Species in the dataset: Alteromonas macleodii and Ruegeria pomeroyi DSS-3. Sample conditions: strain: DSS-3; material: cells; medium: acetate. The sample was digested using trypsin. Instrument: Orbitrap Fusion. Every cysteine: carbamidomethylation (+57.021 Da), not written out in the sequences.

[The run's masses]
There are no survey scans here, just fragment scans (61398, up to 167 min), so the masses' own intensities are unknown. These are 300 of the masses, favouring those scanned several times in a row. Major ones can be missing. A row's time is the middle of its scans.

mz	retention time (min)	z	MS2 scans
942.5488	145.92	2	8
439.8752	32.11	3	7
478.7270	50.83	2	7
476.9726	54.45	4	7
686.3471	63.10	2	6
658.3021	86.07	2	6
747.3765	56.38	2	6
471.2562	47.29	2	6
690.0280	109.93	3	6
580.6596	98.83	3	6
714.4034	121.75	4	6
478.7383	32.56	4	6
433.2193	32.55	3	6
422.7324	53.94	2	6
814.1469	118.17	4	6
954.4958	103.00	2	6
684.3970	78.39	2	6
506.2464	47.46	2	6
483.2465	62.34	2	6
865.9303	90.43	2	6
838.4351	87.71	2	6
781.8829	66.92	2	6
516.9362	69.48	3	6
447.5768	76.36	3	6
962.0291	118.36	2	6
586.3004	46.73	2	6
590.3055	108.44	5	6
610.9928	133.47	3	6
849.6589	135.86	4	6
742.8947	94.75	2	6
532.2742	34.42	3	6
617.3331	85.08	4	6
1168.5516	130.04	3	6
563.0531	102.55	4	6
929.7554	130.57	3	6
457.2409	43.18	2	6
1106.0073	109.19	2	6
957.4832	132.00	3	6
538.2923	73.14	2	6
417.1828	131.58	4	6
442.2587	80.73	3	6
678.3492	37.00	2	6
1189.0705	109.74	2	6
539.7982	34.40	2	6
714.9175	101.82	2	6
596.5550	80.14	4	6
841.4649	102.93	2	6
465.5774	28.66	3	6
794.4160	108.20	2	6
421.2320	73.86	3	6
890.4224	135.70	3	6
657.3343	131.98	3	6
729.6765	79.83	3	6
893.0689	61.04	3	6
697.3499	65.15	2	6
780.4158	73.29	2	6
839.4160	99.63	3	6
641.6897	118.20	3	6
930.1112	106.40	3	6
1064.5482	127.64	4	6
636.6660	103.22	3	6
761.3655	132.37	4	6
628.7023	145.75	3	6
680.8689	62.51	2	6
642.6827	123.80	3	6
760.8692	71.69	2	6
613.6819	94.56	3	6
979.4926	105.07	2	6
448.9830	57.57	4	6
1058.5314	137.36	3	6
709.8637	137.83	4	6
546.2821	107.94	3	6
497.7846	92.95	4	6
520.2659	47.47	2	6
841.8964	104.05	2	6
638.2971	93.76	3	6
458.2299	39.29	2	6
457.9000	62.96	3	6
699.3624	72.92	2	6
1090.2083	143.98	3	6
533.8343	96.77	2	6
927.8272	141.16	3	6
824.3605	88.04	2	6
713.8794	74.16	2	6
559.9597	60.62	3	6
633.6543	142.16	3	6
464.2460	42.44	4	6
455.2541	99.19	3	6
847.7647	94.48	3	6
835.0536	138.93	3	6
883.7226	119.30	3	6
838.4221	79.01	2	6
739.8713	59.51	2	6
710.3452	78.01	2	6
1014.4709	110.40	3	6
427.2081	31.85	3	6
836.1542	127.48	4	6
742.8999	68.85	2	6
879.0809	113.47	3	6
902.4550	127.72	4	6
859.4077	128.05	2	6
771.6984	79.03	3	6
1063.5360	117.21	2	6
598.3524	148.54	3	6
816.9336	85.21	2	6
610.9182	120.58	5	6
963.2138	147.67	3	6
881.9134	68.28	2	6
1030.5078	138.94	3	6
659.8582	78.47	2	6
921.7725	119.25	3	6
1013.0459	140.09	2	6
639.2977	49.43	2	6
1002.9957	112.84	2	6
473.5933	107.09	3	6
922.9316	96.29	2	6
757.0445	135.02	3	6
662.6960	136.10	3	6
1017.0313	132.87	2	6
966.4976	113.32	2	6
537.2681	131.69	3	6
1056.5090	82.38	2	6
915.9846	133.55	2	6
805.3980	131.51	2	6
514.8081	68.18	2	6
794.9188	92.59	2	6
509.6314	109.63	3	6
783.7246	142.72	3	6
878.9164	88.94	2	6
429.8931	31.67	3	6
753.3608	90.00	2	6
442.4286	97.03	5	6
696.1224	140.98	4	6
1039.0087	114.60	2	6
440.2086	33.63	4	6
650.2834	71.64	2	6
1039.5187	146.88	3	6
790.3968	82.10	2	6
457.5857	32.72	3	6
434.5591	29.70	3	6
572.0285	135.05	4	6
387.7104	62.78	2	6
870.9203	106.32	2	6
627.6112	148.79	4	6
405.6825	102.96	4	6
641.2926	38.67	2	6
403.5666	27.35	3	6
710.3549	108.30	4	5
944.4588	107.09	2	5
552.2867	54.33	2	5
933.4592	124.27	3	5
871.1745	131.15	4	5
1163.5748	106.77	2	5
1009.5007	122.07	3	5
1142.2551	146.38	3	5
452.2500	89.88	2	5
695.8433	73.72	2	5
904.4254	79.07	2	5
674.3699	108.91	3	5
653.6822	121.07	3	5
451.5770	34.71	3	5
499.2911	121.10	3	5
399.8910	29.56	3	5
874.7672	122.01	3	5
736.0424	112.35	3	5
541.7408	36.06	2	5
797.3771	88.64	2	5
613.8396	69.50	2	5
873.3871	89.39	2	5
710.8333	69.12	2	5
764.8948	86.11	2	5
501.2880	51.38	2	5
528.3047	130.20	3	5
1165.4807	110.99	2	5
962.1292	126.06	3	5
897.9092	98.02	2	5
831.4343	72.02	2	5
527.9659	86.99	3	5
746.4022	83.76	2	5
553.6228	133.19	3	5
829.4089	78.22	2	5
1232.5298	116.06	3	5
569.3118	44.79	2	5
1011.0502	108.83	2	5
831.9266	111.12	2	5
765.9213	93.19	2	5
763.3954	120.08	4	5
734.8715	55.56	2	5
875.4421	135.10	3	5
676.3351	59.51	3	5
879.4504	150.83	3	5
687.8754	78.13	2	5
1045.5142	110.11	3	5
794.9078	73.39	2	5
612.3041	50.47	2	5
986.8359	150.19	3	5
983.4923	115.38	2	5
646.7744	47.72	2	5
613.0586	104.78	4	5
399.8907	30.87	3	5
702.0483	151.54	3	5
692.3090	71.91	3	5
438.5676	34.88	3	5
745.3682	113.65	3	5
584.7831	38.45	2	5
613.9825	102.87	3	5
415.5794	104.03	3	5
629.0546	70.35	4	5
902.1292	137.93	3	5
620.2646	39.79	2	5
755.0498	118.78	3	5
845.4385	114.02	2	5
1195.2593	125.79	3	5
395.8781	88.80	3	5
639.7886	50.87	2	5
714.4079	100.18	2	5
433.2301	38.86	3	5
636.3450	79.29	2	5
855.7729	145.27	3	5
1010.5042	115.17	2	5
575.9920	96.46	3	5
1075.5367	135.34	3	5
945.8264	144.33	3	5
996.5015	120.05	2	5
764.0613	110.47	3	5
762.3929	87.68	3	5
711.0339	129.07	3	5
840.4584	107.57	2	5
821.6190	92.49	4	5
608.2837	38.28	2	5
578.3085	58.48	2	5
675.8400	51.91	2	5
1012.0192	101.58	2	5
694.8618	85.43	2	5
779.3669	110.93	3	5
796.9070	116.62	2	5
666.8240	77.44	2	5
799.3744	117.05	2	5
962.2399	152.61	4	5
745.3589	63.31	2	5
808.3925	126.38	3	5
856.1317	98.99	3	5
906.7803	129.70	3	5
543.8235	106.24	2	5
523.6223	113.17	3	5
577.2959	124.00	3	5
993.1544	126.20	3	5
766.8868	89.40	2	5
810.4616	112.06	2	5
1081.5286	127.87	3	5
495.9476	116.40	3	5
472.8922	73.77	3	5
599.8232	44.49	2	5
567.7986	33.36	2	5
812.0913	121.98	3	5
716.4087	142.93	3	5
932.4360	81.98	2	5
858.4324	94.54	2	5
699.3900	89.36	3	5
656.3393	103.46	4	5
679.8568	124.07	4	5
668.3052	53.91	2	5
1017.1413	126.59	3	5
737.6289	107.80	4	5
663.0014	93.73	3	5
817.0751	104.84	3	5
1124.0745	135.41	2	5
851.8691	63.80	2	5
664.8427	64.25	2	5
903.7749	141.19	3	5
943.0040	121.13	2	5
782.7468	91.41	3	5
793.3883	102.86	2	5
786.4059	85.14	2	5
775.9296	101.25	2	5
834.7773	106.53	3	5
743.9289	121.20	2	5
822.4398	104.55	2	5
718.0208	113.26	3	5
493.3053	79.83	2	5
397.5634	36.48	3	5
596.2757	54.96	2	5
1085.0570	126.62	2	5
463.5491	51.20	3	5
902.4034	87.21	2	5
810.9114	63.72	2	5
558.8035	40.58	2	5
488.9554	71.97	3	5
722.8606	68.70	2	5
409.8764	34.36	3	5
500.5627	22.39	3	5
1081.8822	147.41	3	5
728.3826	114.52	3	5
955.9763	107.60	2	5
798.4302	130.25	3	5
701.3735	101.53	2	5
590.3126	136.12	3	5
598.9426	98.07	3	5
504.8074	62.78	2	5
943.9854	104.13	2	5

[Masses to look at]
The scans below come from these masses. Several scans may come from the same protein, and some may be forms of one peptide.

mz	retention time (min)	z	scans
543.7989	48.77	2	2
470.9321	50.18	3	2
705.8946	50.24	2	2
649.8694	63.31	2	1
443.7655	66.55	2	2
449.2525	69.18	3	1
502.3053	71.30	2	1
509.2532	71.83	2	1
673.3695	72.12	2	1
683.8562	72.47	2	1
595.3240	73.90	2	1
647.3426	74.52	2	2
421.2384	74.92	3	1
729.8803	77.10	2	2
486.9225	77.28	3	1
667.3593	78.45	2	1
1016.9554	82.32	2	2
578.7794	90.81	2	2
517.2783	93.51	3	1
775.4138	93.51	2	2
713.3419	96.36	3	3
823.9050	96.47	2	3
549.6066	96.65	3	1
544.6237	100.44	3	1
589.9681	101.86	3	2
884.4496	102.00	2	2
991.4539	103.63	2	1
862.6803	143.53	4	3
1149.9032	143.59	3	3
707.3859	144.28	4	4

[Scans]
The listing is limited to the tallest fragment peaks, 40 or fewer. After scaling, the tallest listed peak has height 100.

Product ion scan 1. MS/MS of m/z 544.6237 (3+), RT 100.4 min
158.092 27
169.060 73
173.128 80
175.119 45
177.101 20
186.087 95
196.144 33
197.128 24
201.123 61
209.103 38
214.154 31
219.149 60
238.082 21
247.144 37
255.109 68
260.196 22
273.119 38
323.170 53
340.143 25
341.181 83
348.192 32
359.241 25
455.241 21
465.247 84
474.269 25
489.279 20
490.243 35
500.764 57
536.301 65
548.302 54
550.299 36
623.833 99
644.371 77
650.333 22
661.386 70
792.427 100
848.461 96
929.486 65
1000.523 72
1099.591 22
Marked peaks: 260.196 (y2) | 548.302 (y5) | 661.386 (y6) | 792.427 (y7) | 929.486 (y8) | 465.247 (y8++) | 1000.523 (y9) | 500.764 (y9++) | 1099.591 (y10) | 550.299 (y10++) | 623.833 (y11++) | 186.087 (b2) | 273.119 (b3) | 169.060 (b2-NH3) | 255.109 (b3-H2O) | 158.092 (a2) | 173.128 (internal SI-CO) | 201.123 (internal SI) | 209.103 (internal AH) | 219.149 (internal FV-CO) | 247.144 (internal FV) | 340.143 (internal AHM) | 348.192 (internal SIF) | 455.241 (internal FVAH)
Top candidate: ANSIFVAHMISNSLK
Assignment confidence: 99%
Other candidates: n/a

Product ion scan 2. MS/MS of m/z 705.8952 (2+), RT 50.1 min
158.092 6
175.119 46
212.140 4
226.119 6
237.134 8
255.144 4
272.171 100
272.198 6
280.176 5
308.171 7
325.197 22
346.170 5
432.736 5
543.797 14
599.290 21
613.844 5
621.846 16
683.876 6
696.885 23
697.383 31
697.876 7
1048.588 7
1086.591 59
Marked peaks: 175.119 (y1) | 1086.591 (y10) | 543.797 (y10++) | 621.846 (y11++) | 325.197 (b3) | 432.736 (b8++) | 1048.588 (b10) | 158.092 (y1-NH3) | 346.170 (y3-NH3) | 308.171 (b3-NH3) | 696.885 (prec-H2O++) | 697.383 (prec-NH3++) | 226.119 (internal PQ)
Top candidate: APRPQVQSLATSR
Assignment confidence: 90%
Other candidates: n/a

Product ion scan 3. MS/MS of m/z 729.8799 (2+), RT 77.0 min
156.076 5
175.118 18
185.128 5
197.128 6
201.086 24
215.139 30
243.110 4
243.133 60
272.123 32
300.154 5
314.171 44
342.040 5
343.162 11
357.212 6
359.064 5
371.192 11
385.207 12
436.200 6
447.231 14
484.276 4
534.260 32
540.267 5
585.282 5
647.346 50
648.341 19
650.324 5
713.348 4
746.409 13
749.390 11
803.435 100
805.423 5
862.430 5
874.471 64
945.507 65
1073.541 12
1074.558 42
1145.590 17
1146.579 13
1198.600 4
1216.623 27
Marked peaks: 175.118 (y1) | 447.231 (y5) | 534.260 (y6) | 647.346 (y7) | 746.409 (y8) | 803.435 (y9) | 874.471 (y10) | 945.507 (y11) | 1074.558 (y12) | 1145.590 (y13) | 1216.623 (y14) | 243.133 (b2) | 314.171 (b3) | 385.207 (b4) | 585.282 (b6) | 713.348 (b8) | 215.139 (a2) | 357.212 (a4) | 201.086 (internal EA) | 272.123 (internal EAA) | 343.162 (internal AAEA)
Top candidate: LEAAEAAGVLSASGGR
Assignment confidence: 99%
Other candidates: n/a

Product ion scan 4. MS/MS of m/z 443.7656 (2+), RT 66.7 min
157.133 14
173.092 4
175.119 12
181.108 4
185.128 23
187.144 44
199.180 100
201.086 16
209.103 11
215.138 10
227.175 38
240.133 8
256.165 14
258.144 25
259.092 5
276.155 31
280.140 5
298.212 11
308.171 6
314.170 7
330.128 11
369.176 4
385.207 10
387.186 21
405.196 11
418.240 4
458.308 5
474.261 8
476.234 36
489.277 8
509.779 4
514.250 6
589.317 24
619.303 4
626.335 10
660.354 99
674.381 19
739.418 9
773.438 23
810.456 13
Marked peaks: 276.155 (y2) | 405.196 (y3) | 476.234 (y4) | 589.317 (y5) | 660.354 (y6) | 773.438 (y7) | 227.175 (b2) | 298.212 (b3) | 258.144 (y2-H2O) | 387.186 (y3-H2O) | 199.180 (a2) | 157.133 (internal LA-CO) | 173.092 (internal AE-CO) | 185.128 (internal LA) | 201.086 (internal AE) | 256.165 (internal ALA) | 259.092 (internal EE) | 314.170 (internal LAE) | 330.128 (internal AEE) | 385.207 (internal ALAE)
Top candidate: LLALAEEK
Assignment confidence: 99%
Other candidates: n/a
Another precursor seems to contribute: TLVAHALHAVGSR, 3+, precursor 444.59. Ions: 175.119 (y1) | 215.138 (b2) | 418.240 (y4) | 489.277 (y5) | 626.335 (y6) | 739.418 (y7) | 810.456 (y8)

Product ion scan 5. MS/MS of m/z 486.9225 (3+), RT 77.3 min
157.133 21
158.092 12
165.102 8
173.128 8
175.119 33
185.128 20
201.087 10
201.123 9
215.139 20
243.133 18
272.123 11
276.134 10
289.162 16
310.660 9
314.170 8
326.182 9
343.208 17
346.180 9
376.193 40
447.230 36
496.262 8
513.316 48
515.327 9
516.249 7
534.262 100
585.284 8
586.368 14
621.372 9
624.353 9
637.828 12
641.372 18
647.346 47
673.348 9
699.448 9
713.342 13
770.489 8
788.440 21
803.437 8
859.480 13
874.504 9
Same neutral mass as scan 3, at another charge and at about the same time. The peaks in common include scan 3's b3, b6, b8, y1, y5, y6, y7 and y9.
Marked peaks: 175.119 (y1) | 289.162 (y3) | 376.193 (y4) | 447.230 (y5) | 534.262 (y6) | 647.346 (y7) | 803.437 (y9) | 243.133 (b2) | 314.170 (b3) | 585.284 (b6) | 713.342 (b8) | 158.092 (y1-NH3) | 516.249 (y6-H2O) | 215.139 (a2) | 173.128 (internal LS-CO) | 201.087 (internal EA) | 201.123 (internal LS) | 272.123 (internal EAA)
Top candidate: LEAAEAAGVLSASGGR
Assignment confidence: 99%
Other candidates: n/a
Another precursor seems to contribute: APQSLGHALAVAAVR, 3+, precursor 487.62. Ions: 515.327 (y5) | 586.368 (y6) | 699.448 (y7) | 770.489 (y8)

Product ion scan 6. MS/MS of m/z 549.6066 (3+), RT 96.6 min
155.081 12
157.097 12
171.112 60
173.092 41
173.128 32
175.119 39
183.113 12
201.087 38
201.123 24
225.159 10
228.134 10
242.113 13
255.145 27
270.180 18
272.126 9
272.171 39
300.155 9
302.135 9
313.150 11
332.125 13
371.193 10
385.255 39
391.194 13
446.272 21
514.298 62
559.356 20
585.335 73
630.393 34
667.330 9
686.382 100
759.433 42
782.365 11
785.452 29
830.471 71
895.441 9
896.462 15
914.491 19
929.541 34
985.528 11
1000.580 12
Marked peaks: 175.119 (y1) | 272.171 (y2) | 385.255 (y3) | 514.298 (y4) | 585.335 (y5) | 686.382 (y6) | 785.452 (y7) | 914.491 (y8) | 985.528 (y9) | 173.092 (b2) | 255.145 (y2-NH3) | 155.081 (b2-H2O) | 242.113 (b3-H2O) | 313.150 (b4-H2O) | 173.128 (internal VT-CO) | 183.113 (internal VT-H2O) | 201.087 (internal AE) | 201.123 (internal VT) | 272.126 (internal AAE) | 300.155 (internal AEV) | 302.135 (internal TAE) | 332.125 (internal AEM)
Top candidate: ATSAAEMAEVTAEIPR
Assignment confidence: 99%
Other candidates: n/a

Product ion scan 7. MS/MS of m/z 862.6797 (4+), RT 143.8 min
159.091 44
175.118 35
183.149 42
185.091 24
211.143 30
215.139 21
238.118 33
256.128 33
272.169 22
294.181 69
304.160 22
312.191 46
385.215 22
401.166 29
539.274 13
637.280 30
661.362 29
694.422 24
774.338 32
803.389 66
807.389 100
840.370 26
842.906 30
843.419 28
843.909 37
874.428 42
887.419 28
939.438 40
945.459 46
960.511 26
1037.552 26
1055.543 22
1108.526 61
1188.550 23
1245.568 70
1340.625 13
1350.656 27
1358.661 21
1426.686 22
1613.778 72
Marked peaks: 175.118 (y1) | 304.160 (y2) | 637.280 (y5) | 774.338 (y6) | 887.419 (y7) | 1188.550 (y10) | 1245.568 (y11) | 1358.661 (y12) | 1613.778 (y15) | 807.389 (y15++) | 842.906 (y16++) | 185.091 (b2) | 401.166 (b4) | 840.370 (b8) | 939.438 (b9) | 183.149 (internal PL-CO) | 211.143 (internal PL) | 215.139 (internal LT) | 238.118 (internal APS-H2O) | 256.128 (internal APS) | 294.181 (internal PLT-H2O) | 312.191 (internal PLT)
Top candidate: SPDTPVDQVMTPAPLTLAPSAIGSDVLHAMMER
Assignment confidence: 90%
Other candidates: n/a

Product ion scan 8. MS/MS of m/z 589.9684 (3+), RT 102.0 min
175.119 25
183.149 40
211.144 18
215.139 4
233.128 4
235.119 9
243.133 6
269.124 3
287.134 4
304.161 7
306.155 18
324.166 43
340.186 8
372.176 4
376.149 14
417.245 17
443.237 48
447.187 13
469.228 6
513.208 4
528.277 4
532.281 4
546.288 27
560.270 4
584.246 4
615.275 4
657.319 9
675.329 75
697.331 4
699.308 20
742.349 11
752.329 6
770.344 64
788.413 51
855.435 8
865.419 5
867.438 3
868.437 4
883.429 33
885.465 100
Marked peaks: 175.119 (y1) | 304.161 (y2) | 417.245 (y3) | 546.288 (y4) | 675.329 (y5) | 788.413 (y6) | 885.465 (y7) | 443.237 (y7++) | 324.166 (b3) | 699.308 (b6) | 770.344 (b7) | 883.429 (b8) | 287.134 (y2-NH3) | 528.277 (y4-H2O) | 657.319 (y5-H2O) | 868.437 (y7-NH3) | 306.155 (b3-H2O) | 752.329 (b7-H2O) | 865.419 (b8-H2O) | 742.349 (a7) | 855.435 (a8) | 183.149 (internal LP-CO) | 211.144 (internal LP) | 215.139 (internal LE-CO) | 235.119 (internal HP) | 243.133 (internal LE) | 340.186 (internal PLE) | 372.176 (internal LEE) | 376.149 (internal PYD) | 447.187 (internal PYDA) | 469.228 (internal PLEE) | 513.208 (internal HPYD) | 560.270 (internal PYDAL)
Top candidate: SVHPYDALPLEELER
Assignment confidence: 99%
Other candidates: n/a

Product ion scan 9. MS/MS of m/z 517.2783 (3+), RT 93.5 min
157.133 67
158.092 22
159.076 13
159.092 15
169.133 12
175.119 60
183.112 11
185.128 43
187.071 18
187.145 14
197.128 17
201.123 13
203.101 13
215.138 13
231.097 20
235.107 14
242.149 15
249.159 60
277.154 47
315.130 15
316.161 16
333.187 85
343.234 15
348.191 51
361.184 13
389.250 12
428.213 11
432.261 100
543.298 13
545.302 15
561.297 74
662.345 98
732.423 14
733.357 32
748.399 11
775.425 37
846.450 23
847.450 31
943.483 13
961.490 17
Marked peaks: 175.119 (y1) | 333.187 (y3) | 561.297 (y5) | 662.345 (y6) | 775.425 (y7) | 961.490 (y9) | 277.154 (b2) | 348.191 (b3) | 158.092 (y1-NH3) | 316.161 (y3-NH3) | 943.483 (y9-H2O) | 249.159 (a2) | 157.133 (internal AL-CO) | 159.076 (internal GT) | 185.128 (internal AL) | 187.071 (internal GE) | 187.145 (internal LT-CO) | 197.128 (internal LT-H2O) | 203.101 (internal TE-CO) | 215.138 (internal LT) | 231.097 (internal TE) | 235.107 (internal YA) | 242.149 (internal LQ) | 315.130 (internal QGE) | 428.213 (internal LQGE)
Top candidate: IYALQGELTEVGTR
Assignment confidence: 99%
Other candidates: n/a

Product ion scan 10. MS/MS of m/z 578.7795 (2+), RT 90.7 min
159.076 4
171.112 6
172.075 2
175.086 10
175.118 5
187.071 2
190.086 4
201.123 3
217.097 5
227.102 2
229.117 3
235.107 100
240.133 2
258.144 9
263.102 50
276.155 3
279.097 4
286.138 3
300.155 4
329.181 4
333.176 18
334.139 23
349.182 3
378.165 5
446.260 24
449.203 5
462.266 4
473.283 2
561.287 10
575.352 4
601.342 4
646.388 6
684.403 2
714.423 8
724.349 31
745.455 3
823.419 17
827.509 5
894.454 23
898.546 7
Marked peaks: 276.155 (y2) | 333.176 (y3) | 446.260 (y4) | 561.287 (y5) | 724.349 (y6) | 823.419 (y7) | 894.454 (y8) | 263.102 (b2) | 334.139 (b3) | 258.144 (y2-H2O) | 235.107 (a2) | 159.076 (internal GE-CO) | 171.112 (internal AV) | 187.071 (internal GE) | 201.123 (internal DL-CO) | 229.117 (internal DL) | 279.097 (internal YD) | 286.138 (internal DLG) | 300.155 (internal LGE) | 378.165 (internal VYD) | 449.203 (internal AVYD)
Top candidate: DFAVYDLGEK
Assignment confidence: 99%
Other candidates: n/a
Another precursor seems to contribute: DGDTGSPEVQVAILSSR, 3+, precursor 577.62. Ions: 175.118 (y1) | 349.182 (y3) | 462.266 (y4) | 575.352 (y5) | 646.388 (y6) | 745.455 (y7)

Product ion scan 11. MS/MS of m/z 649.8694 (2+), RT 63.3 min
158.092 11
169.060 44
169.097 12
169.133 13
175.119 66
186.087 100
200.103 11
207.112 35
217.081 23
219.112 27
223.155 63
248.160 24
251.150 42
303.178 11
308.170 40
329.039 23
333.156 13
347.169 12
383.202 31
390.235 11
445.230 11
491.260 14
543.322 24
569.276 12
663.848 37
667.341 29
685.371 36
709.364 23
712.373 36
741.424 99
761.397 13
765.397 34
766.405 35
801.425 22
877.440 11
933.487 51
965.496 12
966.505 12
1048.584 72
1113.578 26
Marked peaks: 175.119 (y1) | 303.178 (y3) | 741.424 (y7) | 1048.584 (y10) | 251.150 (b2) | 308.170 (b3) | 445.230 (b4) | 158.092 (y1-NH3) | 223.155 (a2)
Top candidate: HIGHIPIVEAGR
Assignment confidence: 99%
Other candidates: n/a
Another precursor seems to contribute: GQFAQVNYAATK, 2+, precursor 649.33. Ions: 186.087 (b2) | 248.160 (y2) | 333.156 (b3) | 390.235 (y4) | 667.341 (y6) | 766.405 (y7)

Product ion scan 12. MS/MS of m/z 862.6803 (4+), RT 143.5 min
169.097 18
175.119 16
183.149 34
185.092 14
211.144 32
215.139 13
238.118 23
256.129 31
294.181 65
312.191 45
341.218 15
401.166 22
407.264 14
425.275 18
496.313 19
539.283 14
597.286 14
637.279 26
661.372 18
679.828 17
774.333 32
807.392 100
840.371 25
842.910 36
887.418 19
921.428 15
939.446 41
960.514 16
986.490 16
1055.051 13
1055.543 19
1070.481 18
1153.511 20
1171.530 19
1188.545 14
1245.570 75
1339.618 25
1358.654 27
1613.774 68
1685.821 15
Same precursor as scan 7 and at about the same time. Recurring here: scan 7's y6, y7, y10, y11, y12, y15, y15++ and y16++.
Marked peaks: 175.119 (y1) | 637.279 (y5) | 774.333 (y6) | 887.418 (y7) | 986.490 (y8) | 1188.545 (y10) | 1245.570 (y11) | 1358.654 (y12) | 679.828 (y12++) | 1613.774 (y15) | 807.392 (y15++) | 842.910 (y16++) | 1055.051 (y20++) | 185.092 (b2) | 401.166 (b4) | 597.286 (b6) | 840.371 (b8) | 939.446 (b9) | 1070.481 (b10) | 1171.530 (b11) | 1339.618 (b13) | 921.428 (b9-H2O) | 1153.511 (b11-H2O) | 169.097 (internal PA) | 183.149 (internal PL-CO) | 211.144 (internal PL) | 215.139 (internal LT) | 238.118 (internal APS-H2O) | 256.129 (internal APS) | 294.181 (internal PLT-H2O) | 312.191 (internal PLT) | 425.275 (internal PLTL) | 496.313 (internal PLTLA) | 539.283 (internal PVDQV) | 1055.543 (y20++ 13C)
Top candidate: SPDTPVDQVMTPAPLTLAPSAIGSDVLHAMMER
Assignment confidence: 98%
Other candidates: n/a

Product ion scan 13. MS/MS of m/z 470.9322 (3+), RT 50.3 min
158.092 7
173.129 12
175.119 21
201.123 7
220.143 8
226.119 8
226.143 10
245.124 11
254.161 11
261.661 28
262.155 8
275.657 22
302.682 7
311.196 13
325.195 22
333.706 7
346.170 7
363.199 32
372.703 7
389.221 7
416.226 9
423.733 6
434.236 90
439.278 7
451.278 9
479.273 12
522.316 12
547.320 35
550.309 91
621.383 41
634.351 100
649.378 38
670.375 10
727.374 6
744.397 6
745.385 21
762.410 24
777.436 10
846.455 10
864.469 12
Marked peaks: 175.119 (y1) | 363.199 (y3) | 434.236 (y4) | 547.320 (y5) | 634.351 (y6) | 762.410 (y7) | 670.375 (y12++) | 325.195 (b3) | 550.309 (b5) | 275.657 (b5++) | 649.378 (b6) | 777.436 (b7) | 389.221 (b7++) | 864.469 (b8) | 158.092 (y1-NH3) | 245.124 (y2-NH3) | 346.170 (y3-NH3) | 416.226 (y4-H2O) | 744.397 (y7-H2O) | 745.385 (y7-NH3) | 372.703 (y7-H2O++) | 846.455 (b8-H2O) | 423.733 (b8-H2O++) | 522.316 (a5) | 621.383 (a6) | 173.129 (internal SL-CO) | 201.123 (internal SL) | 226.119 (internal PQ) | 254.161 (internal PR) | 479.273 (internal PRPQ)
Top candidate: APRPQVQSLATSR
Assignment confidence: 99%
Other candidates: n/a

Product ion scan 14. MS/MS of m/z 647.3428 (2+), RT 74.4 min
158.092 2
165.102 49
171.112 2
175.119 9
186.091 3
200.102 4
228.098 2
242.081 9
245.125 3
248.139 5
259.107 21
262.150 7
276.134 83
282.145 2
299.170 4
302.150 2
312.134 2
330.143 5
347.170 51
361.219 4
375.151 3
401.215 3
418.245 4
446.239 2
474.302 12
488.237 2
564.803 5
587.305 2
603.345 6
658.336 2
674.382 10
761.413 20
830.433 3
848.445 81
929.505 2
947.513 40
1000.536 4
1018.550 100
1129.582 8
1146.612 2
Marked peaks: 175.119 (y1) | 262.150 (y2) | 361.219 (y3) | 474.302 (y4) | 603.345 (y5) | 674.382 (y6) | 761.413 (y7) | 848.445 (y8) | 947.513 (y9) | 1018.550 (y10) | 1146.612 (y11) | 276.134 (b2) | 347.170 (b3) | 446.239 (b4) | 158.092 (y1-NH3) | 245.125 (y2-NH3) | 830.433 (y8-H2O) | 929.505 (y9-H2O) | 1000.536 (y10-H2O) | 1129.582 (y11-NH3) | 564.803 (y11-H2O++) | 259.107 (b2-NH3) | 330.143 (b3-NH3) | 248.139 (a2) | 418.245 (a4) | 171.112 (internal AV) | 200.102 (internal QA) | 299.170 (internal QAV) | 375.151 (internal SSAE)
Top candidate: FQAVSSAELVSR
Assignment confidence: 99%
Other candidates: n/a

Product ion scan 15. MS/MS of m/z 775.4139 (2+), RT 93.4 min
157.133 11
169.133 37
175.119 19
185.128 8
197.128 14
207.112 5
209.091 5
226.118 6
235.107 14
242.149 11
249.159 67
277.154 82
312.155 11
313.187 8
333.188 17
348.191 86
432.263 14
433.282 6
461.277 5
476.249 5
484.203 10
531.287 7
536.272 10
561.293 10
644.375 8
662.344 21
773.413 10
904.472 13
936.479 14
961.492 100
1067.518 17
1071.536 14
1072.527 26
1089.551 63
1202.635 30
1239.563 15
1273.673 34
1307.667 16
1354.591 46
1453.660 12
Same neutral mass as scan 9, at another charge and at about the same time. The peaks in common include that scan's b2, b3, y1, y3, y5, y6 and y9.
Marked peaks: 175.119 (y1) | 333.188 (y3) | 561.293 (y5) | 662.344 (y6) | 904.472 (y8) | 961.492 (y9) | 1089.551 (y10) | 1202.635 (y11) | 1273.673 (y12) | 277.154 (b2) | 348.191 (b3) | 461.277 (b4) | 1071.536 (y10-H2O) | 1072.527 (y10-NH3) | 536.272 (y10-H2O++) | 249.159 (a2) | 433.282 (a4) | 157.133 (internal AL-CO) | 185.128 (internal AL) | 207.112 (internal YA-CO) | 235.107 (internal YA) | 242.149 (internal LQ) | 313.187 (internal ALQ) | 476.249 (internal YALQ)
Top candidate: IYALQGELTEVGTR
Assignment confidence: 99%
Other candidates: n/a

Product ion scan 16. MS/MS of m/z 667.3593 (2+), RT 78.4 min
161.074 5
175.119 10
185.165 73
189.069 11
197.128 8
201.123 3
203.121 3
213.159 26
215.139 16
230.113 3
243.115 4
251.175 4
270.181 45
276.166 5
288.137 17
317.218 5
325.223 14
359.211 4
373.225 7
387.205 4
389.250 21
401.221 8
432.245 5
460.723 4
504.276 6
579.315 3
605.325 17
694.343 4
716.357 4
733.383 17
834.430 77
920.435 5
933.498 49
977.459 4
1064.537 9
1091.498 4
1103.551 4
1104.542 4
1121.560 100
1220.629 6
Marked peaks: 175.119 (y1) | 276.166 (y2) | 389.250 (y3) | 504.276 (y4) | 605.325 (y5) | 733.383 (y6) | 834.430 (y7) | 933.498 (y8) | 1064.537 (y9) | 1121.560 (y10) | 1220.629 (y11) | 213.159 (b2) | 270.181 (b3) | 401.221 (b4) | 716.357 (y6-NH3) | 1103.551 (y10-H2O) | 1104.542 (y10-NH3) | 185.165 (a2) | 373.225 (a4) | 161.074 (internal GM-CO) | 189.069 (internal GM) | 197.128 (internal LT-H2O) | 201.123 (internal VT) | 215.139 (internal LT) | 230.113 (internal TQ) | 288.137 (internal VGM) | 387.205 (internal VGMV)
Top candidate: LVGMVTQTDLTR
Assignment confidence: 99%
Other candidates: n/a

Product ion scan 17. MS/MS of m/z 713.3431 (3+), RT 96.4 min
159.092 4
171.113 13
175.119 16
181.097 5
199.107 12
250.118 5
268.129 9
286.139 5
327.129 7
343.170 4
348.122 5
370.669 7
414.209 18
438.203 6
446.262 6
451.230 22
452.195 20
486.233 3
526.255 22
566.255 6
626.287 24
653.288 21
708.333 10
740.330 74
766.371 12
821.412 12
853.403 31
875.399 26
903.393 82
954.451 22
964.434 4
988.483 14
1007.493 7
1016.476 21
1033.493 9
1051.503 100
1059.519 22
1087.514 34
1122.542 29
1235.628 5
Marked peaks: 175.119 (y1) | 451.230 (y3) | 566.255 (y4) | 653.288 (y5) | 766.371 (y6) | 853.403 (y7) | 954.451 (y8) | 1051.503 (y9) | 526.255 (y9++) | 1122.542 (y10) | 1235.628 (y11) | 343.170 (b3) | 414.209 (b4) | 626.287 (b6) | 740.330 (b7) | 370.669 (b7++) | 903.393 (b8) | 1016.476 (b9) | 1087.514 (b10) | 1033.493 (y9-H2O) | 875.399 (a8) | 988.483 (a9) | 1059.519 (a10) | 171.113 (internal PT-CO) | 181.097 (internal PT-H2O) | 199.107 (internal PT) | 268.129 (internal PTS-H2O) | 286.139 (internal PTS) | 327.129 (internal PDN)
Top candidate: RGEAPDNYLAPTSLSDFER
Assignment confidence: 99%
Other candidates: n/a

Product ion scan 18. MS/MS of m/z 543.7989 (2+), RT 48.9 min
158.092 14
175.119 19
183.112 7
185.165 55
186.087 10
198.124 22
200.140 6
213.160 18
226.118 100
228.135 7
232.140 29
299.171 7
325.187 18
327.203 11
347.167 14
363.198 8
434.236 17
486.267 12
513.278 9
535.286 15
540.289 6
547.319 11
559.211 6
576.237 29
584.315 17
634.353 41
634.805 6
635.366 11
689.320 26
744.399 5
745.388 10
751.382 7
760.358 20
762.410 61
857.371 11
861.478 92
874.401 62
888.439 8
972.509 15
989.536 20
Compared with scan 13, this peptide measures about 324.19 Da lighter. Shared peaks include scan 13's y1, y3, y4, y5, y6 and y7. Shifted by that mass: that scan's b5 to 226.118 (b2 here), b6 to 325.187 (b3 here).
Marked peaks: 175.119 (y1) | 363.198 (y3) | 434.236 (y4) | 547.319 (y5) | 634.353 (y6) | 762.410 (y7) | 861.478 (y8) | 989.536 (y9) | 226.118 (b2) | 325.187 (b3) | 158.092 (y1-NH3) | 744.399 (y7-H2O) | 745.388 (y7-NH3) | 972.509 (y9-NH3) | 486.267 (y9-H2O++) | 198.124 (a2) | 535.286 (prec-NH3++) | 200.140 (internal QV-CO) | 228.135 (internal QV)
Top candidate: PQVQSLATSR
Assignment confidence: 99%
Other candidates: n/a

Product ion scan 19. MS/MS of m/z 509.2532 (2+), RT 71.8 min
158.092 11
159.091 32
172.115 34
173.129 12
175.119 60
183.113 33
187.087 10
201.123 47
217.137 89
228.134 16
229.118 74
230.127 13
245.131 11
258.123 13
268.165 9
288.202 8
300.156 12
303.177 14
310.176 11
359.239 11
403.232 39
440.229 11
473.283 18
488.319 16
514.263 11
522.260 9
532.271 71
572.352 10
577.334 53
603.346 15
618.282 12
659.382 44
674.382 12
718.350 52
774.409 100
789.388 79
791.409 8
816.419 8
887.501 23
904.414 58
Marked peaks: 175.119 (y1) | 403.232 (y3) | 532.271 (y4) | 718.350 (y5) | 789.388 (y6) | 904.414 (y7) | 229.118 (b2) | 300.156 (b3) | 158.092 (y1-NH3) | 514.263 (y4-H2O) | 258.123 (y4-NH3++) | 201.123 (a2) | 159.091 (imm W)
Top candidate: LDAWEVER
Assignment confidence: 99%
Other candidates: n/a
Another precursor seems to contribute: MLDSVNALR, 2+, precursor 509.77. Ions: 245.131 (b2) | 288.202 (y2) | 359.239 (y3) | 473.283 (y4) | 572.352 (y5) | 659.382 (y6) | 774.409 (y7)

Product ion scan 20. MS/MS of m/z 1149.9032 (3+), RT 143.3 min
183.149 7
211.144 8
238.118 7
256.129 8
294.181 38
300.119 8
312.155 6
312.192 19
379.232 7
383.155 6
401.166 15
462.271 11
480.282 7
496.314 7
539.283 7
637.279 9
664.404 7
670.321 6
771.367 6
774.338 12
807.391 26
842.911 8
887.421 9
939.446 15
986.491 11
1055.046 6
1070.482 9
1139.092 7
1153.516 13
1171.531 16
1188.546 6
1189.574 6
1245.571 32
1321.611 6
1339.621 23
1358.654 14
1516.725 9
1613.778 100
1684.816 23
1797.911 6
The same neutral mass as scan 7, in a different charge state and at about the same time. Recurring here: scan 7's y6, y7, y10, y11, y12, y15, y15++ and y16++.
Marked peaks: 637.279 (y5) | 774.338 (y6) | 887.421 (y7) | 986.491 (y8) | 1188.546 (y10) | 1245.571 (y11) | 1358.654 (y12) | 1516.725 (y14) | 1613.778 (y15) | 807.391 (y15++) | 1684.816 (y16) | 842.911 (y16++) | 1797.911 (y17) | 1055.046 (y20++) | 1139.092 (y22++) | 300.119 (b3) | 401.166 (b4) | 939.446 (b9) | 1070.482 (b10) | 1171.531 (b11) | 1339.621 (b13) | 383.155 (b4-H2O) | 1153.516 (b11-H2O) | 1321.611 (b13-H2O) | 183.149 (internal PL-CO) | 211.144 (internal PL) | 238.118 (internal APS-H2O) | 256.129 (internal APS) | 294.181 (internal PLT-H2O) | 312.155 (internal PVD) | 312.192 (internal PLT) | 379.232 (internal PAPL) | 480.282 (internal PAPLT) | 496.314 (internal PLTLA) | 539.283 (internal PVDQV) | 670.321 (internal PVDQVM)
Top candidate: SPDTPVDQVMTPAPLTLAPSAIGSDVLHAMMER
Assignment confidence: 99%
Other candidates: n/a

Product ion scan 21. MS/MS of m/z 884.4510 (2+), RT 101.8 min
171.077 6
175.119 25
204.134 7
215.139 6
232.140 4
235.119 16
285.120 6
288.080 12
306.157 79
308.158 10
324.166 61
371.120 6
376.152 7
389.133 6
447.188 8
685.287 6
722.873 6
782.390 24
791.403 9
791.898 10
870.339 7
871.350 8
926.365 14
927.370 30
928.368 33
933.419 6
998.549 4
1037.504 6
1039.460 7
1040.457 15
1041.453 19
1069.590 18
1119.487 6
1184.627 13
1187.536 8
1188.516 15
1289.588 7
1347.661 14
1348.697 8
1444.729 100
Marked peaks: 175.119 (y1) | 998.549 (y8) | 1069.590 (y9) | 1184.627 (y10) | 1347.661 (y11) | 1444.729 (y12) | 722.873 (y12++) | 791.403 (y13++) | 324.166 (b3) | 782.390 (y13-H2O++) | 306.157 (b3-H2O) | 235.119 (internal HP) | 376.152 (internal PYD) | 447.188 (internal PYDA) | 791.898 (y13++ 13C)
Top candidate: SVHPYDALPLEELER
Assignment confidence: 99%
Other candidates: n/a

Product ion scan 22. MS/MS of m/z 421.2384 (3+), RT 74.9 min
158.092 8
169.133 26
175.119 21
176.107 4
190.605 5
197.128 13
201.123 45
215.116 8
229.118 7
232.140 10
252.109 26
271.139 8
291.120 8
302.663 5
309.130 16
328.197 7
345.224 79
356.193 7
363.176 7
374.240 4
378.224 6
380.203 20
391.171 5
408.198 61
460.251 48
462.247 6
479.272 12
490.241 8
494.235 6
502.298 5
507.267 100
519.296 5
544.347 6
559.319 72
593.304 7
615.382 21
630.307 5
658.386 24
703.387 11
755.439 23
Marked peaks: 175.119 (y1) | 232.140 (y2) | 345.224 (y3) | 460.251 (y4) | 559.319 (y5) | 658.386 (y6) | 755.439 (y7) | 378.224 (y7++) | 252.109 (b2) | 309.130 (b3) | 408.198 (b4) | 507.267 (b5) | 302.663 (b6++) | 703.387 (b7) | 158.092 (y1-NH3) | 215.116 (y2-NH3) | 328.197 (y3-NH3) | 291.120 (b3-H2O) | 391.171 (b4-NH3) | 490.241 (b5-NH3) | 380.203 (a4) | 479.272 (a5) | 169.133 (internal VP-CO) | 197.128 (internal VP) | 201.123 (internal DL-CO) | 229.118 (internal DL) | 271.139 (internal NGV)
Top candidate: HNGVVPVVDLGR
Assignment confidence: 99%
Other candidates: n/a

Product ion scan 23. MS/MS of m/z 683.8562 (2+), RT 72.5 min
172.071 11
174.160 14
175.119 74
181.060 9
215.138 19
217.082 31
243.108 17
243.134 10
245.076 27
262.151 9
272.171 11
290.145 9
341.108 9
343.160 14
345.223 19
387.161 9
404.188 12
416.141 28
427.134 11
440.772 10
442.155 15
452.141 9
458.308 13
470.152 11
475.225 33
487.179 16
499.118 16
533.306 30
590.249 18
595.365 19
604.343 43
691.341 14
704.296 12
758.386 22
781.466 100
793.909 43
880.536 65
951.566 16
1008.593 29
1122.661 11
Marked peaks: 175.119 (y1) | 345.223 (y3) | 458.308 (y4) | 595.365 (y5) | 781.466 (y7) | 880.536 (y8) | 440.772 (y8++) | 951.566 (y9) | 1008.593 (y10) | 245.076 (b2) | 416.141 (b4) | 487.179 (b5) | 341.108 (b3-H2O) | 470.152 (b5-NH3) | 217.082 (a2) | 172.071 (internal NG) | 243.108 (internal NGA)
Top candidate: DENGAVVSHLGLR
Assignment confidence: 99%
Other candidates: n/a

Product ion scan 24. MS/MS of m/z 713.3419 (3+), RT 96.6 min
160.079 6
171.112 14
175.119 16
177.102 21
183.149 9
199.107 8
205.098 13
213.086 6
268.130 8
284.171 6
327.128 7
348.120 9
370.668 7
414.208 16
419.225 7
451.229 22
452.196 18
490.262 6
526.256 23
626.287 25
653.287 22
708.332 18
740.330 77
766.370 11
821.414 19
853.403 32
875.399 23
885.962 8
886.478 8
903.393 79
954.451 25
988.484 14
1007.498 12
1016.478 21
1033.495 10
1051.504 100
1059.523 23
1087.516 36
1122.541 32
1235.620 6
The same precursor as scan 17 and at about the same time. The peaks in common include that scan's y5, y6, y7, y8, y9, y9++, y10 and y11.
Marked peaks: 175.119 (y1) | 451.229 (y3) | 653.287 (y5) | 766.370 (y6) | 853.403 (y7) | 954.451 (y8) | 1051.504 (y9) | 526.256 (y9++) | 1122.541 (y10) | 1235.620 (y11) | 414.208 (b4) | 626.287 (b6) | 740.330 (b7) | 370.668 (b7++) | 903.393 (b8) | 452.196 (b8++) | 1016.478 (b9) | 1087.516 (b10) | 1033.495 (y9-H2O) | 875.399 (a8) | 988.484 (a9) | 1059.523 (a10) | 171.112 (internal PT-CO) | 199.107 (internal PT) | 213.086 (internal PD) | 327.128 (internal PDN)
Top candidate: RGEAPDNYLAPTSLSDFER
Assignment confidence: 99%
Other candidates: n/a

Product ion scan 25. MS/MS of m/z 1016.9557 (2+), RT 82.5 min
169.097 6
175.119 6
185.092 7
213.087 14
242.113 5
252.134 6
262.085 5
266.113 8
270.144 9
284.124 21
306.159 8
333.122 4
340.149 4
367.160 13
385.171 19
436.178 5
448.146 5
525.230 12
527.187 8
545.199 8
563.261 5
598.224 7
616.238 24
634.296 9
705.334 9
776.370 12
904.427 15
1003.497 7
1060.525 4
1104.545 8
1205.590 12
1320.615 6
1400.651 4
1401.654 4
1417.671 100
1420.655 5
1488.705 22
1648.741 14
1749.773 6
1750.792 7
Marked peaks: 175.119 (y1) | 306.159 (y2) | 563.261 (y4) | 634.296 (y5) | 705.334 (y6) | 776.370 (y7) | 904.427 (y8) | 1003.497 (y9) | 1104.545 (y10) | 1205.590 (y11) | 1320.615 (y12) | 1417.671 (y13) | 1488.705 (y14) | 1648.741 (y15) | 1749.773 (y16) | 213.087 (b2) | 284.124 (b3) | 385.171 (b4) | 545.199 (b5) | 616.238 (b6) | 1400.651 (y13-NH3) | 266.113 (b3-H2O) | 367.160 (b4-H2O) | 527.187 (b5-H2O) | 598.224 (b6-H2O) | 185.092 (a2) | 169.097 (internal PA) | 252.134 (internal PAT-H2O) | 262.085 (internal TC) | 270.144 (internal PAT) | 333.122 (internal ATC) | 1401.654 (y13-NH3 13C)
Top candidate: DPATCAPDTTVQAAAQEMR
Assignment confidence: 99%
Other candidates: n/a

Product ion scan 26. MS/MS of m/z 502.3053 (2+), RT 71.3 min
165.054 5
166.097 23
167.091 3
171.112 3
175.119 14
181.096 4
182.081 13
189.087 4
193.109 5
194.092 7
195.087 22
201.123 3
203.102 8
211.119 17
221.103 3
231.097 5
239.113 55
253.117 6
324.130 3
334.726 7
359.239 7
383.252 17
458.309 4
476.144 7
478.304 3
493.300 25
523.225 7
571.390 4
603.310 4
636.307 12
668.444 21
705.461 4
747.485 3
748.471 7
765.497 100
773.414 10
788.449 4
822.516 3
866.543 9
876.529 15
Marked peaks: 175.119 (y1) | 458.309 (y4) | 571.390 (y5) | 668.444 (y6) | 334.726 (y6++) | 765.497 (y7) | 383.252 (y7++) | 866.543 (y8) | 239.113 (b2) | 748.471 (y7-NH3) | 221.103 (b2-H2O) | 211.119 (a2) | 493.300 (prec-H2O++) | 171.112 (internal LG) | 478.304 (internal PPLGL)
Top candidate: HTPPLGLLR
Assignment confidence: 99%
Other candidates: n/a

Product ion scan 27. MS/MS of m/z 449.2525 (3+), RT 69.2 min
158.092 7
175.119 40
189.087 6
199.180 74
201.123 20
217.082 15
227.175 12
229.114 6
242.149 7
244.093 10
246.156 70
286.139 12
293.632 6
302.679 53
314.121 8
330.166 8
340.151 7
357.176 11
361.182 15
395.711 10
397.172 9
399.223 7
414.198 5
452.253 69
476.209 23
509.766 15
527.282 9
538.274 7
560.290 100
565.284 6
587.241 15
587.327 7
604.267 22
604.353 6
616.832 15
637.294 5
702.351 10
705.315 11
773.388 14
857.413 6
Marked peaks: 175.119 (y1) | 604.353 (y5) | 302.679 (y5++) | 395.711 (y7++) | 452.253 (y8++) | 509.766 (y9++) | 560.290 (y10++) | 616.832 (y11++) | 227.175 (b2) | 158.092 (y1-NH3) | 587.327 (y5-NH3) | 702.351 (y6-NH3) | 773.388 (y7-NH3) | 199.180 (a2) | 189.087 (internal TD-CO) | 217.082 (internal TD) | 330.166 (internal ITD)
Top candidate: LITDIADTATRR
Assignment confidence: 99%
Other candidates: n/a
Another precursor seems to contribute: LQDLGLTQDDAR, 3+, precursor 448.90. Ions: 242.149 (b2) | 246.156 (y2) | 357.176 (b3) | 361.182 (y3) | 476.209 (y4) | 527.282 (b5) | 604.267 (y5) | 705.315 (y6)

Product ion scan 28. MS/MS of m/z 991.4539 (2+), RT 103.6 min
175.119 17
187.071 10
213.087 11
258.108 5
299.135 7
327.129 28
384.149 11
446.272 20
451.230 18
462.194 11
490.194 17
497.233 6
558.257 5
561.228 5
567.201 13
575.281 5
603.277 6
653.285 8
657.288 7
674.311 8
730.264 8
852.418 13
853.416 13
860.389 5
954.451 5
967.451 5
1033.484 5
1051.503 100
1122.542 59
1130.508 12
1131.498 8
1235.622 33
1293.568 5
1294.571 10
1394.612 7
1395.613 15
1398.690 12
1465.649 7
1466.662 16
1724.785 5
Compared with scan 24, this peptide measures about 156.11 Da lighter. Shared peaks include scan 24's y1, y3, y5, y8, y9, y10 and y11.
Marked peaks: 175.119 (y1) | 451.230 (y3) | 653.285 (y5) | 954.451 (y8) | 1051.503 (y9) | 1122.542 (y10) | 1235.622 (y11) | 1398.690 (y12) | 187.071 (b2) | 258.108 (b3) | 1033.484 (y9-H2O) | 567.201 (b6-NH3) | 730.264 (b7-NH3) | 213.087 (internal PD) | 327.129 (internal PDN) | 490.194 (internal PDNY) | 603.277 (internal PDNYL) | 674.311 (internal PDNYLA)
Top candidate: GEAPDNYLAPTSLSDFER
Assignment confidence: 90%
Other candidates: n/a

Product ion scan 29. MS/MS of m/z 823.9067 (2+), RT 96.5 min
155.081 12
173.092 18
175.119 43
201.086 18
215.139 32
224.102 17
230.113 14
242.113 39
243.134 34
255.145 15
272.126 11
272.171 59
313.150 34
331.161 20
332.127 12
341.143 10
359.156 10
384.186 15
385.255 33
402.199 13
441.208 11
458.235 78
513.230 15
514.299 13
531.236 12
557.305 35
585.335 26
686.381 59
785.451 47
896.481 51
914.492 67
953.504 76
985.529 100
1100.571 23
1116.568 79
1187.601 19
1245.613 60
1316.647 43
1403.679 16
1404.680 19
The same neutral mass as scan 6, in a different charge state and at about the same time. Shared peaks include that scan's y2, y3, y4, y5, y6, y7, y8 and y9.
Marked peaks: 175.119 (y1) | 272.171 (y2) | 385.255 (y3) | 514.299 (y4) | 585.335 (y5) | 686.381 (y6) | 785.451 (y7) | 914.492 (y8) | 985.529 (y9) | 1116.568 (y10) | 1245.613 (y11) | 1316.647 (y12) | 173.092 (b2) | 331.161 (b4) | 402.199 (b5) | 531.236 (b6) | 255.145 (y2-NH3) | 896.481 (y8-H2O) | 155.081 (b2-H2O) | 242.113 (b3-H2O) | 313.150 (b4-H2O) | 384.186 (b5-H2O) | 513.230 (b6-H2O) | 201.086 (internal AE) | 230.113 (internal SAA) | 332.127 (internal AEM) | 359.156 (internal SAAE)
Top candidate: ATSAAEMAEVTAEIPR
Assignment confidence: 99%
Other candidates: n/a
Another precursor seems to contribute: IETDSFGPLEVPADR, 2+, precursor 823.40. Ions: 243.134 (b2) | 458.235 (y4) | 557.305 (y5) | 953.504 (y9) | 1100.571 (y10) | 1187.601 (y11) | 1403.679 (y13)

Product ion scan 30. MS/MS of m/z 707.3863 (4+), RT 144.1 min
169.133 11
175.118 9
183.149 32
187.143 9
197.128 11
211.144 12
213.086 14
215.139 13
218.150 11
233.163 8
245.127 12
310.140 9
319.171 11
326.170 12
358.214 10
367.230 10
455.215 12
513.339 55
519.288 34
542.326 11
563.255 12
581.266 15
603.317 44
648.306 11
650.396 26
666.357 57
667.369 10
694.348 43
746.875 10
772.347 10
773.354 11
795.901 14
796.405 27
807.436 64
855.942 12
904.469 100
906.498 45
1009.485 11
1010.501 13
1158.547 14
Marked peaks: 218.150 (y2) | 513.339 (y5) | 650.396 (y6) | 855.942 (y16++) | 904.469 (y17++) | 603.317 (y17+++) | 581.266 (b6) | 694.348 (b7) | 807.436 (b8) | 906.498 (b9) | 563.255 (b6-H2O) | 666.357 (a7) | 169.133 (internal PV-CO) | 183.149 (internal LP-CO) | 197.128 (internal PV) | 211.144 (internal LP) | 213.086 (internal PD) | 310.140 (internal PPD) | 326.170 (internal PDL) | 367.230 (internal PVVA)
Top candidate: ADAHSVLLVLPPDLFSDLMAAHPVVAK
Assignment confidence: 90%
Other candidates: n/a

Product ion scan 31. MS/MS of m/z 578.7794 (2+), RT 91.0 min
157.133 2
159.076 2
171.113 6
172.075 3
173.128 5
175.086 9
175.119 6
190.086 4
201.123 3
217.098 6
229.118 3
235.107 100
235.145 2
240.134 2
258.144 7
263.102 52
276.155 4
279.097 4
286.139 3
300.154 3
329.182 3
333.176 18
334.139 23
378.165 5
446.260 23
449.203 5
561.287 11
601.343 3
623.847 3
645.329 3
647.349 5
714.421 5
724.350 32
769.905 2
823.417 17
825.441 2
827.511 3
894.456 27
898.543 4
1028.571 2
The same precursor as scan 10 and at about the same time. Recurring here: that scan's b3, y2, y3, y4, y5, y6, y7 and y8.
Marked peaks: 276.155 (y2) | 333.176 (y3) | 446.260 (y4) | 561.287 (y5) | 724.350 (y6) | 823.417 (y7) | 894.456 (y8) | 263.102 (b2) | 334.139 (b3) | 258.144 (y2-H2O) | 235.107 (a2) | 171.113 (internal AV) | 201.123 (internal DL-CO) | 229.118 (internal DL) | 279.097 (internal YD) | 286.139 (internal DLG) | 300.154 (internal LGE) | 378.165 (internal VYD) | 449.203 (internal AVYD)
Top candidate: DFAVYDLGEK
Assignment confidence: 99%
Other candidates: n/a

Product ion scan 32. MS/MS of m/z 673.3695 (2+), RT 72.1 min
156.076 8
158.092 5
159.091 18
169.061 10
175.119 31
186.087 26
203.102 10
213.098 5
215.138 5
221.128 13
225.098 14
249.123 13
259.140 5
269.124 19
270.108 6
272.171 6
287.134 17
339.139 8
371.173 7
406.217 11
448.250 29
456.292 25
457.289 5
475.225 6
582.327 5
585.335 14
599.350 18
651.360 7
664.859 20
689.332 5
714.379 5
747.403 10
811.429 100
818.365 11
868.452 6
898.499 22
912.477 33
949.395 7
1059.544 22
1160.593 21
Marked peaks: 175.119 (y1) | 448.250 (y4) | 747.403 (y7) | 599.350 (b5) | 898.499 (b8) | 158.092 (y1-NH3) | 259.140 (y2-NH3) | 582.327 (b5-NH3) | 664.859 (prec-NH3++)
Top candidate: RLITDIADTATR
Assignment confidence: 60%
Other candidates: another sequence or form (40%)

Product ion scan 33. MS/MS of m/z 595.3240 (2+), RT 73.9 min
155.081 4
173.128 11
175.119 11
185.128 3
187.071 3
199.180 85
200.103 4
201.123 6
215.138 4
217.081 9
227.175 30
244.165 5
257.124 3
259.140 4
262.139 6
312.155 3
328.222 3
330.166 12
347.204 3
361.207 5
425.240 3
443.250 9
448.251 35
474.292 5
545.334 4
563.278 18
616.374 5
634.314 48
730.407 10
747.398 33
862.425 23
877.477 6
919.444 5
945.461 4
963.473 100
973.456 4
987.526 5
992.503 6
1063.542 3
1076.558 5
Relative to scan 27, this peptide measures about 156.10 Da lighter. Recurring here: that scan's b2 and y1. Shifted by that mass: scan 27's y5 to 448.251 (y4 here).
Marked peaks: 175.119 (y1) | 347.204 (y3) | 448.251 (y4) | 563.278 (y5) | 634.314 (y6) | 747.398 (y7) | 862.425 (y8) | 963.473 (y9) | 1076.558 (y10) | 227.175 (b2) | 328.222 (b3) | 443.250 (b4) | 259.140 (y2-NH3) | 945.461 (y9-H2O) | 425.240 (b4-H2O) | 199.180 (a2) | 185.128 (internal IA) | 187.071 (internal AD) | 215.138 (internal IT) | 217.081 (internal TD) | 312.155 (internal ITD-H2O) | 330.166 (internal ITD)
Top candidate: LITDIADTATR
Assignment confidence: 99%
Other candidates: n/a
Another precursor seems to contribute: GAADFNAALVDK, 2+, precursor 596.30. Ions: 200.103 (b3) | 262.139 (y2) | 361.207 (y3) | 474.292 (y4) | 730.407 (y7) | 877.477 (y8) | 992.503 (y9) | 1063.542 (y10)

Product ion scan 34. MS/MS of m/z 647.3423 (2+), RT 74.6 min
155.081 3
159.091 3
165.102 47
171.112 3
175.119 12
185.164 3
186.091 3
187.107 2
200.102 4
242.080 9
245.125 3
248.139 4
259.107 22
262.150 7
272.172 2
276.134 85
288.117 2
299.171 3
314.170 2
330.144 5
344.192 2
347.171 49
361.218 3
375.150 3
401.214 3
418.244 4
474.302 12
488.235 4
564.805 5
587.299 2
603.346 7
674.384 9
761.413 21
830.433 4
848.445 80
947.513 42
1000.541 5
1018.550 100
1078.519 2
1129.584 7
The same precursor as scan 14 and at about the same time. Recurring here: that scan's y3, y4, y5, y6, y7, y8, y9 and y10.
Marked peaks: 175.119 (y1) | 262.150 (y2) | 361.218 (y3) | 474.302 (y4) | 603.346 (y5) | 674.384 (y6) | 761.413 (y7) | 848.445 (y8) | 947.513 (y9) | 1018.550 (y10) | 276.134 (b2) | 347.171 (b3) | 245.125 (y2-NH3) | 344.192 (y3-NH3) | 830.433 (y8-H2O) | 1000.541 (y10-H2O) | 1129.584 (y11-NH3) | 564.805 (y11-H2O++) | 259.107 (b2-NH3) | 330.144 (b3-NH3) | 248.139 (a2) | 171.112 (internal AV) | 187.107 (internal VS) | 200.102 (internal QA) | 288.117 (internal SAE) | 299.171 (internal QAV) | 314.170 (internal AEL) | 375.150 (internal SSAE)
Top candidate: FQAVSSAELVSR
Assignment confidence: 99%
Other candidates: n/a

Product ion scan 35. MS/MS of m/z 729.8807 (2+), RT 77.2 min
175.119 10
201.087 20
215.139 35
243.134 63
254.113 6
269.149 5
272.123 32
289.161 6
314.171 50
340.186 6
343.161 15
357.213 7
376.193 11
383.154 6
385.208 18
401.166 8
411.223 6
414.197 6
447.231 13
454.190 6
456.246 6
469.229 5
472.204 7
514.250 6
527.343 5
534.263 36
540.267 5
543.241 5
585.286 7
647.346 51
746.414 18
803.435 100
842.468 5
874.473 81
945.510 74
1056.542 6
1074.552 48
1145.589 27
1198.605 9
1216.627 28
The same neutral mass as scan 5, at another charge and at about the same time. Shared peaks include that scan's b6, y1, y3, y4, y5, y6, y7 and y9.
Marked peaks: 175.119 (y1) | 289.161 (y3) | 376.193 (y4) | 447.231 (y5) | 534.263 (y6) | 647.346 (y7) | 746.414 (y8) | 803.435 (y9) | 874.473 (y10) | 945.510 (y11) | 1074.552 (y12) | 1145.589 (y13) | 1216.627 (y14) | 243.134 (b2) | 314.171 (b3) | 385.208 (b4) | 514.250 (b5) | 585.286 (b6) | 1056.542 (y12-H2O) | 1198.605 (y14-H2O) | 215.139 (a2) | 357.213 (a4) | 201.087 (internal EA) | 254.113 (internal EAA-H2O) | 272.123 (internal EAA) | 343.161 (internal AAEA) | 401.166 (internal EAAE)
Top candidate: LEAAEAAGVLSASGGR
Assignment confidence: 99%
Other candidates: n/a

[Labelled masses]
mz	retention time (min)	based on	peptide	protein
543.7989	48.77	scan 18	PQVQSLATSR	Nucleotidyltransferase/CBS/cyclic nucleotide-binding domain protein (Q5LSF9)
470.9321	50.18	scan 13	APRPQVQSLATSR	Nucleotidyltransferase/CBS/cyclic nucleotide-binding domain protein (Q5LSF9)
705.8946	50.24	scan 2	APRPQVQSLATSR	Nucleotidyltransferase/CBS/cyclic nucleotide-binding domain protein (Q5LSF9)
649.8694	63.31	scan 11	HIGHIPIVEAGR	Nucleotidyltransferase/CBS/cyclic nucleotide-binding domain protein (Q5LSF9)
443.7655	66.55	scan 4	LLALAEEK	Nucleotidyltransferase/CBS/cyclic nucleotide-binding domain protein (Q5LSF9)
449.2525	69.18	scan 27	LITDIADTATRR	Nucleotidyltransferase/CBS/cyclic nucleotide-binding domain protein (Q5LSF9)
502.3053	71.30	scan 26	HTPPLGLLR	Nucleotidyltransferase/CBS/cyclic nucleotide-binding domain protein (Q5LSF9)
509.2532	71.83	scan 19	LDAWEVER	Nucleotidyltransferase/CBS/cyclic nucleotide-binding domain protein (Q5LSF9)
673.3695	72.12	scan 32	RLITDIADTATR (uncertain)	Nucleotidyltransferase/CBS/cyclic nucleotide-binding domain protein (Q5LSF9), if the peptide is right
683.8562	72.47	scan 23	DENGAVVSHLGLR	Nucleotidyltransferase/CBS/cyclic nucleotide-binding domain protein (Q5LSF9)
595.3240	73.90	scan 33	LITDIADTATR	Nucleotidyltransferase/CBS/cyclic nucleotide-binding domain protein (Q5LSF9)
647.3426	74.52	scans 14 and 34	FQAVSSAELVSR	Nucleotidyltransferase/CBS/cyclic nucleotide-binding domain protein (Q5LSF9)
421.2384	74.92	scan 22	HNGVVPVVDLGR	Nucleotidyltransferase/CBS/cyclic nucleotide-binding domain protein (Q5LSF9)
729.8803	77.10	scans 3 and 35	LEAAEAAGVLSASGGR	Nucleotidyltransferase/CBS/cyclic nucleotide-binding domain protein (Q5LSF9)
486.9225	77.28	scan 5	LEAAEAAGVLSASGGR	Nucleotidyltransferase/CBS/cyclic nucleotide-binding domain protein (Q5LSF9)
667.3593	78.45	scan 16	LVGMVTQTDLTR	Nucleotidyltransferase/CBS/cyclic nucleotide-binding domain protein (Q5LSF9)
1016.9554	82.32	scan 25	DPATCAPDTTVQAAAQEMR	Nucleotidyltransferase/CBS/cyclic nucleotide-binding domain protein (Q5LSF9)
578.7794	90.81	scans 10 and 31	DFAVYDLGEK	Nucleotidyltransferase/CBS/cyclic nucleotide-binding domain protein (Q5LSF9)
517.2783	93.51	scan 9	IYALQGELTEVGTR	Nucleotidyltransferase/CBS/cyclic nucleotide-binding domain protein (Q5LSF9)
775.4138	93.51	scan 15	IYALQGELTEVGTR	Nucleotidyltransferase/CBS/cyclic nucleotide-binding domain protein (Q5LSF9)
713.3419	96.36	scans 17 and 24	RGEAPDNYLAPTSLSDFER	Nucleotidyltransferase/CBS/cyclic nucleotide-binding domain protein (Q5LSF9)
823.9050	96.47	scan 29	ATSAAEMAEVTAEIPR	Nucleotidyltransferase/CBS/cyclic nucleotide-binding domain protein (Q5LSF9)
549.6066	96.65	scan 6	ATSAAEMAEVTAEIPR	Nucleotidyltransferase/CBS/cyclic nucleotide-binding domain protein (Q5LSF9)
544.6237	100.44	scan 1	ANSIFVAHMISNSLK	Nucleotidyltransferase/CBS/cyclic nucleotide-binding domain protein (Q5LSF9)
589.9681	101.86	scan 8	SVHPYDALPLEELER	Nucleotidyltransferase/CBS/cyclic nucleotide-binding domain protein (Q5LSF9)
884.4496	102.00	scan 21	SVHPYDALPLEELER	Nucleotidyltransferase/CBS/cyclic nucleotide-binding domain protein (Q5LSF9)
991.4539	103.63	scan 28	GEAPDNYLAPTSLSDFER	Nucleotidyltransferase/CBS/cyclic nucleotide-binding domain protein (Q5LSF9)
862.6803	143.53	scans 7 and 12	SPDTPVDQVMTPAPLTLAPSAIGSDVLHAMMER	Nucleotidyltransferase/CBS/cyclic nucleotide-binding domain protein (Q5LSF9)
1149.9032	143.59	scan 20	SPDTPVDQVMTPAPLTLAPSAIGSDVLHAMMER	Nucleotidyltransferase/CBS/cyclic nucleotide-binding domain protein (Q5LSF9)
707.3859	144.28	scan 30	ADAHSVLLVLPPDLFSDLMAAHPVVAK	Nucleotidyltransferase/CBS/cyclic nucleotide-binding domain protein (Q5LSF9)

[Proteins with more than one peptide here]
- Scans 1, 2, 3, 4, 5, 6, 7, 8, 9, 10, 11, 12, 13, 14, 15, 16, 17, 18, 19, 20, 21, 22, 23, 24, 25, 26, 27, 28, 29, 30, 31, 33, 34 and 35: 23 peptides of Nucleotidyltransferase/CBS/cyclic nucleotide-binding domain protein (SPO1809, Q5LSF9). These scans cover residues 14-28, 33-50, 66-78, 98-124, 131-143, 151-169, 203-271, 275-290, 308-327, 457-480, 498-523, 526-541 and 564-582 of its 607 residues. Scan 32 may belong here too.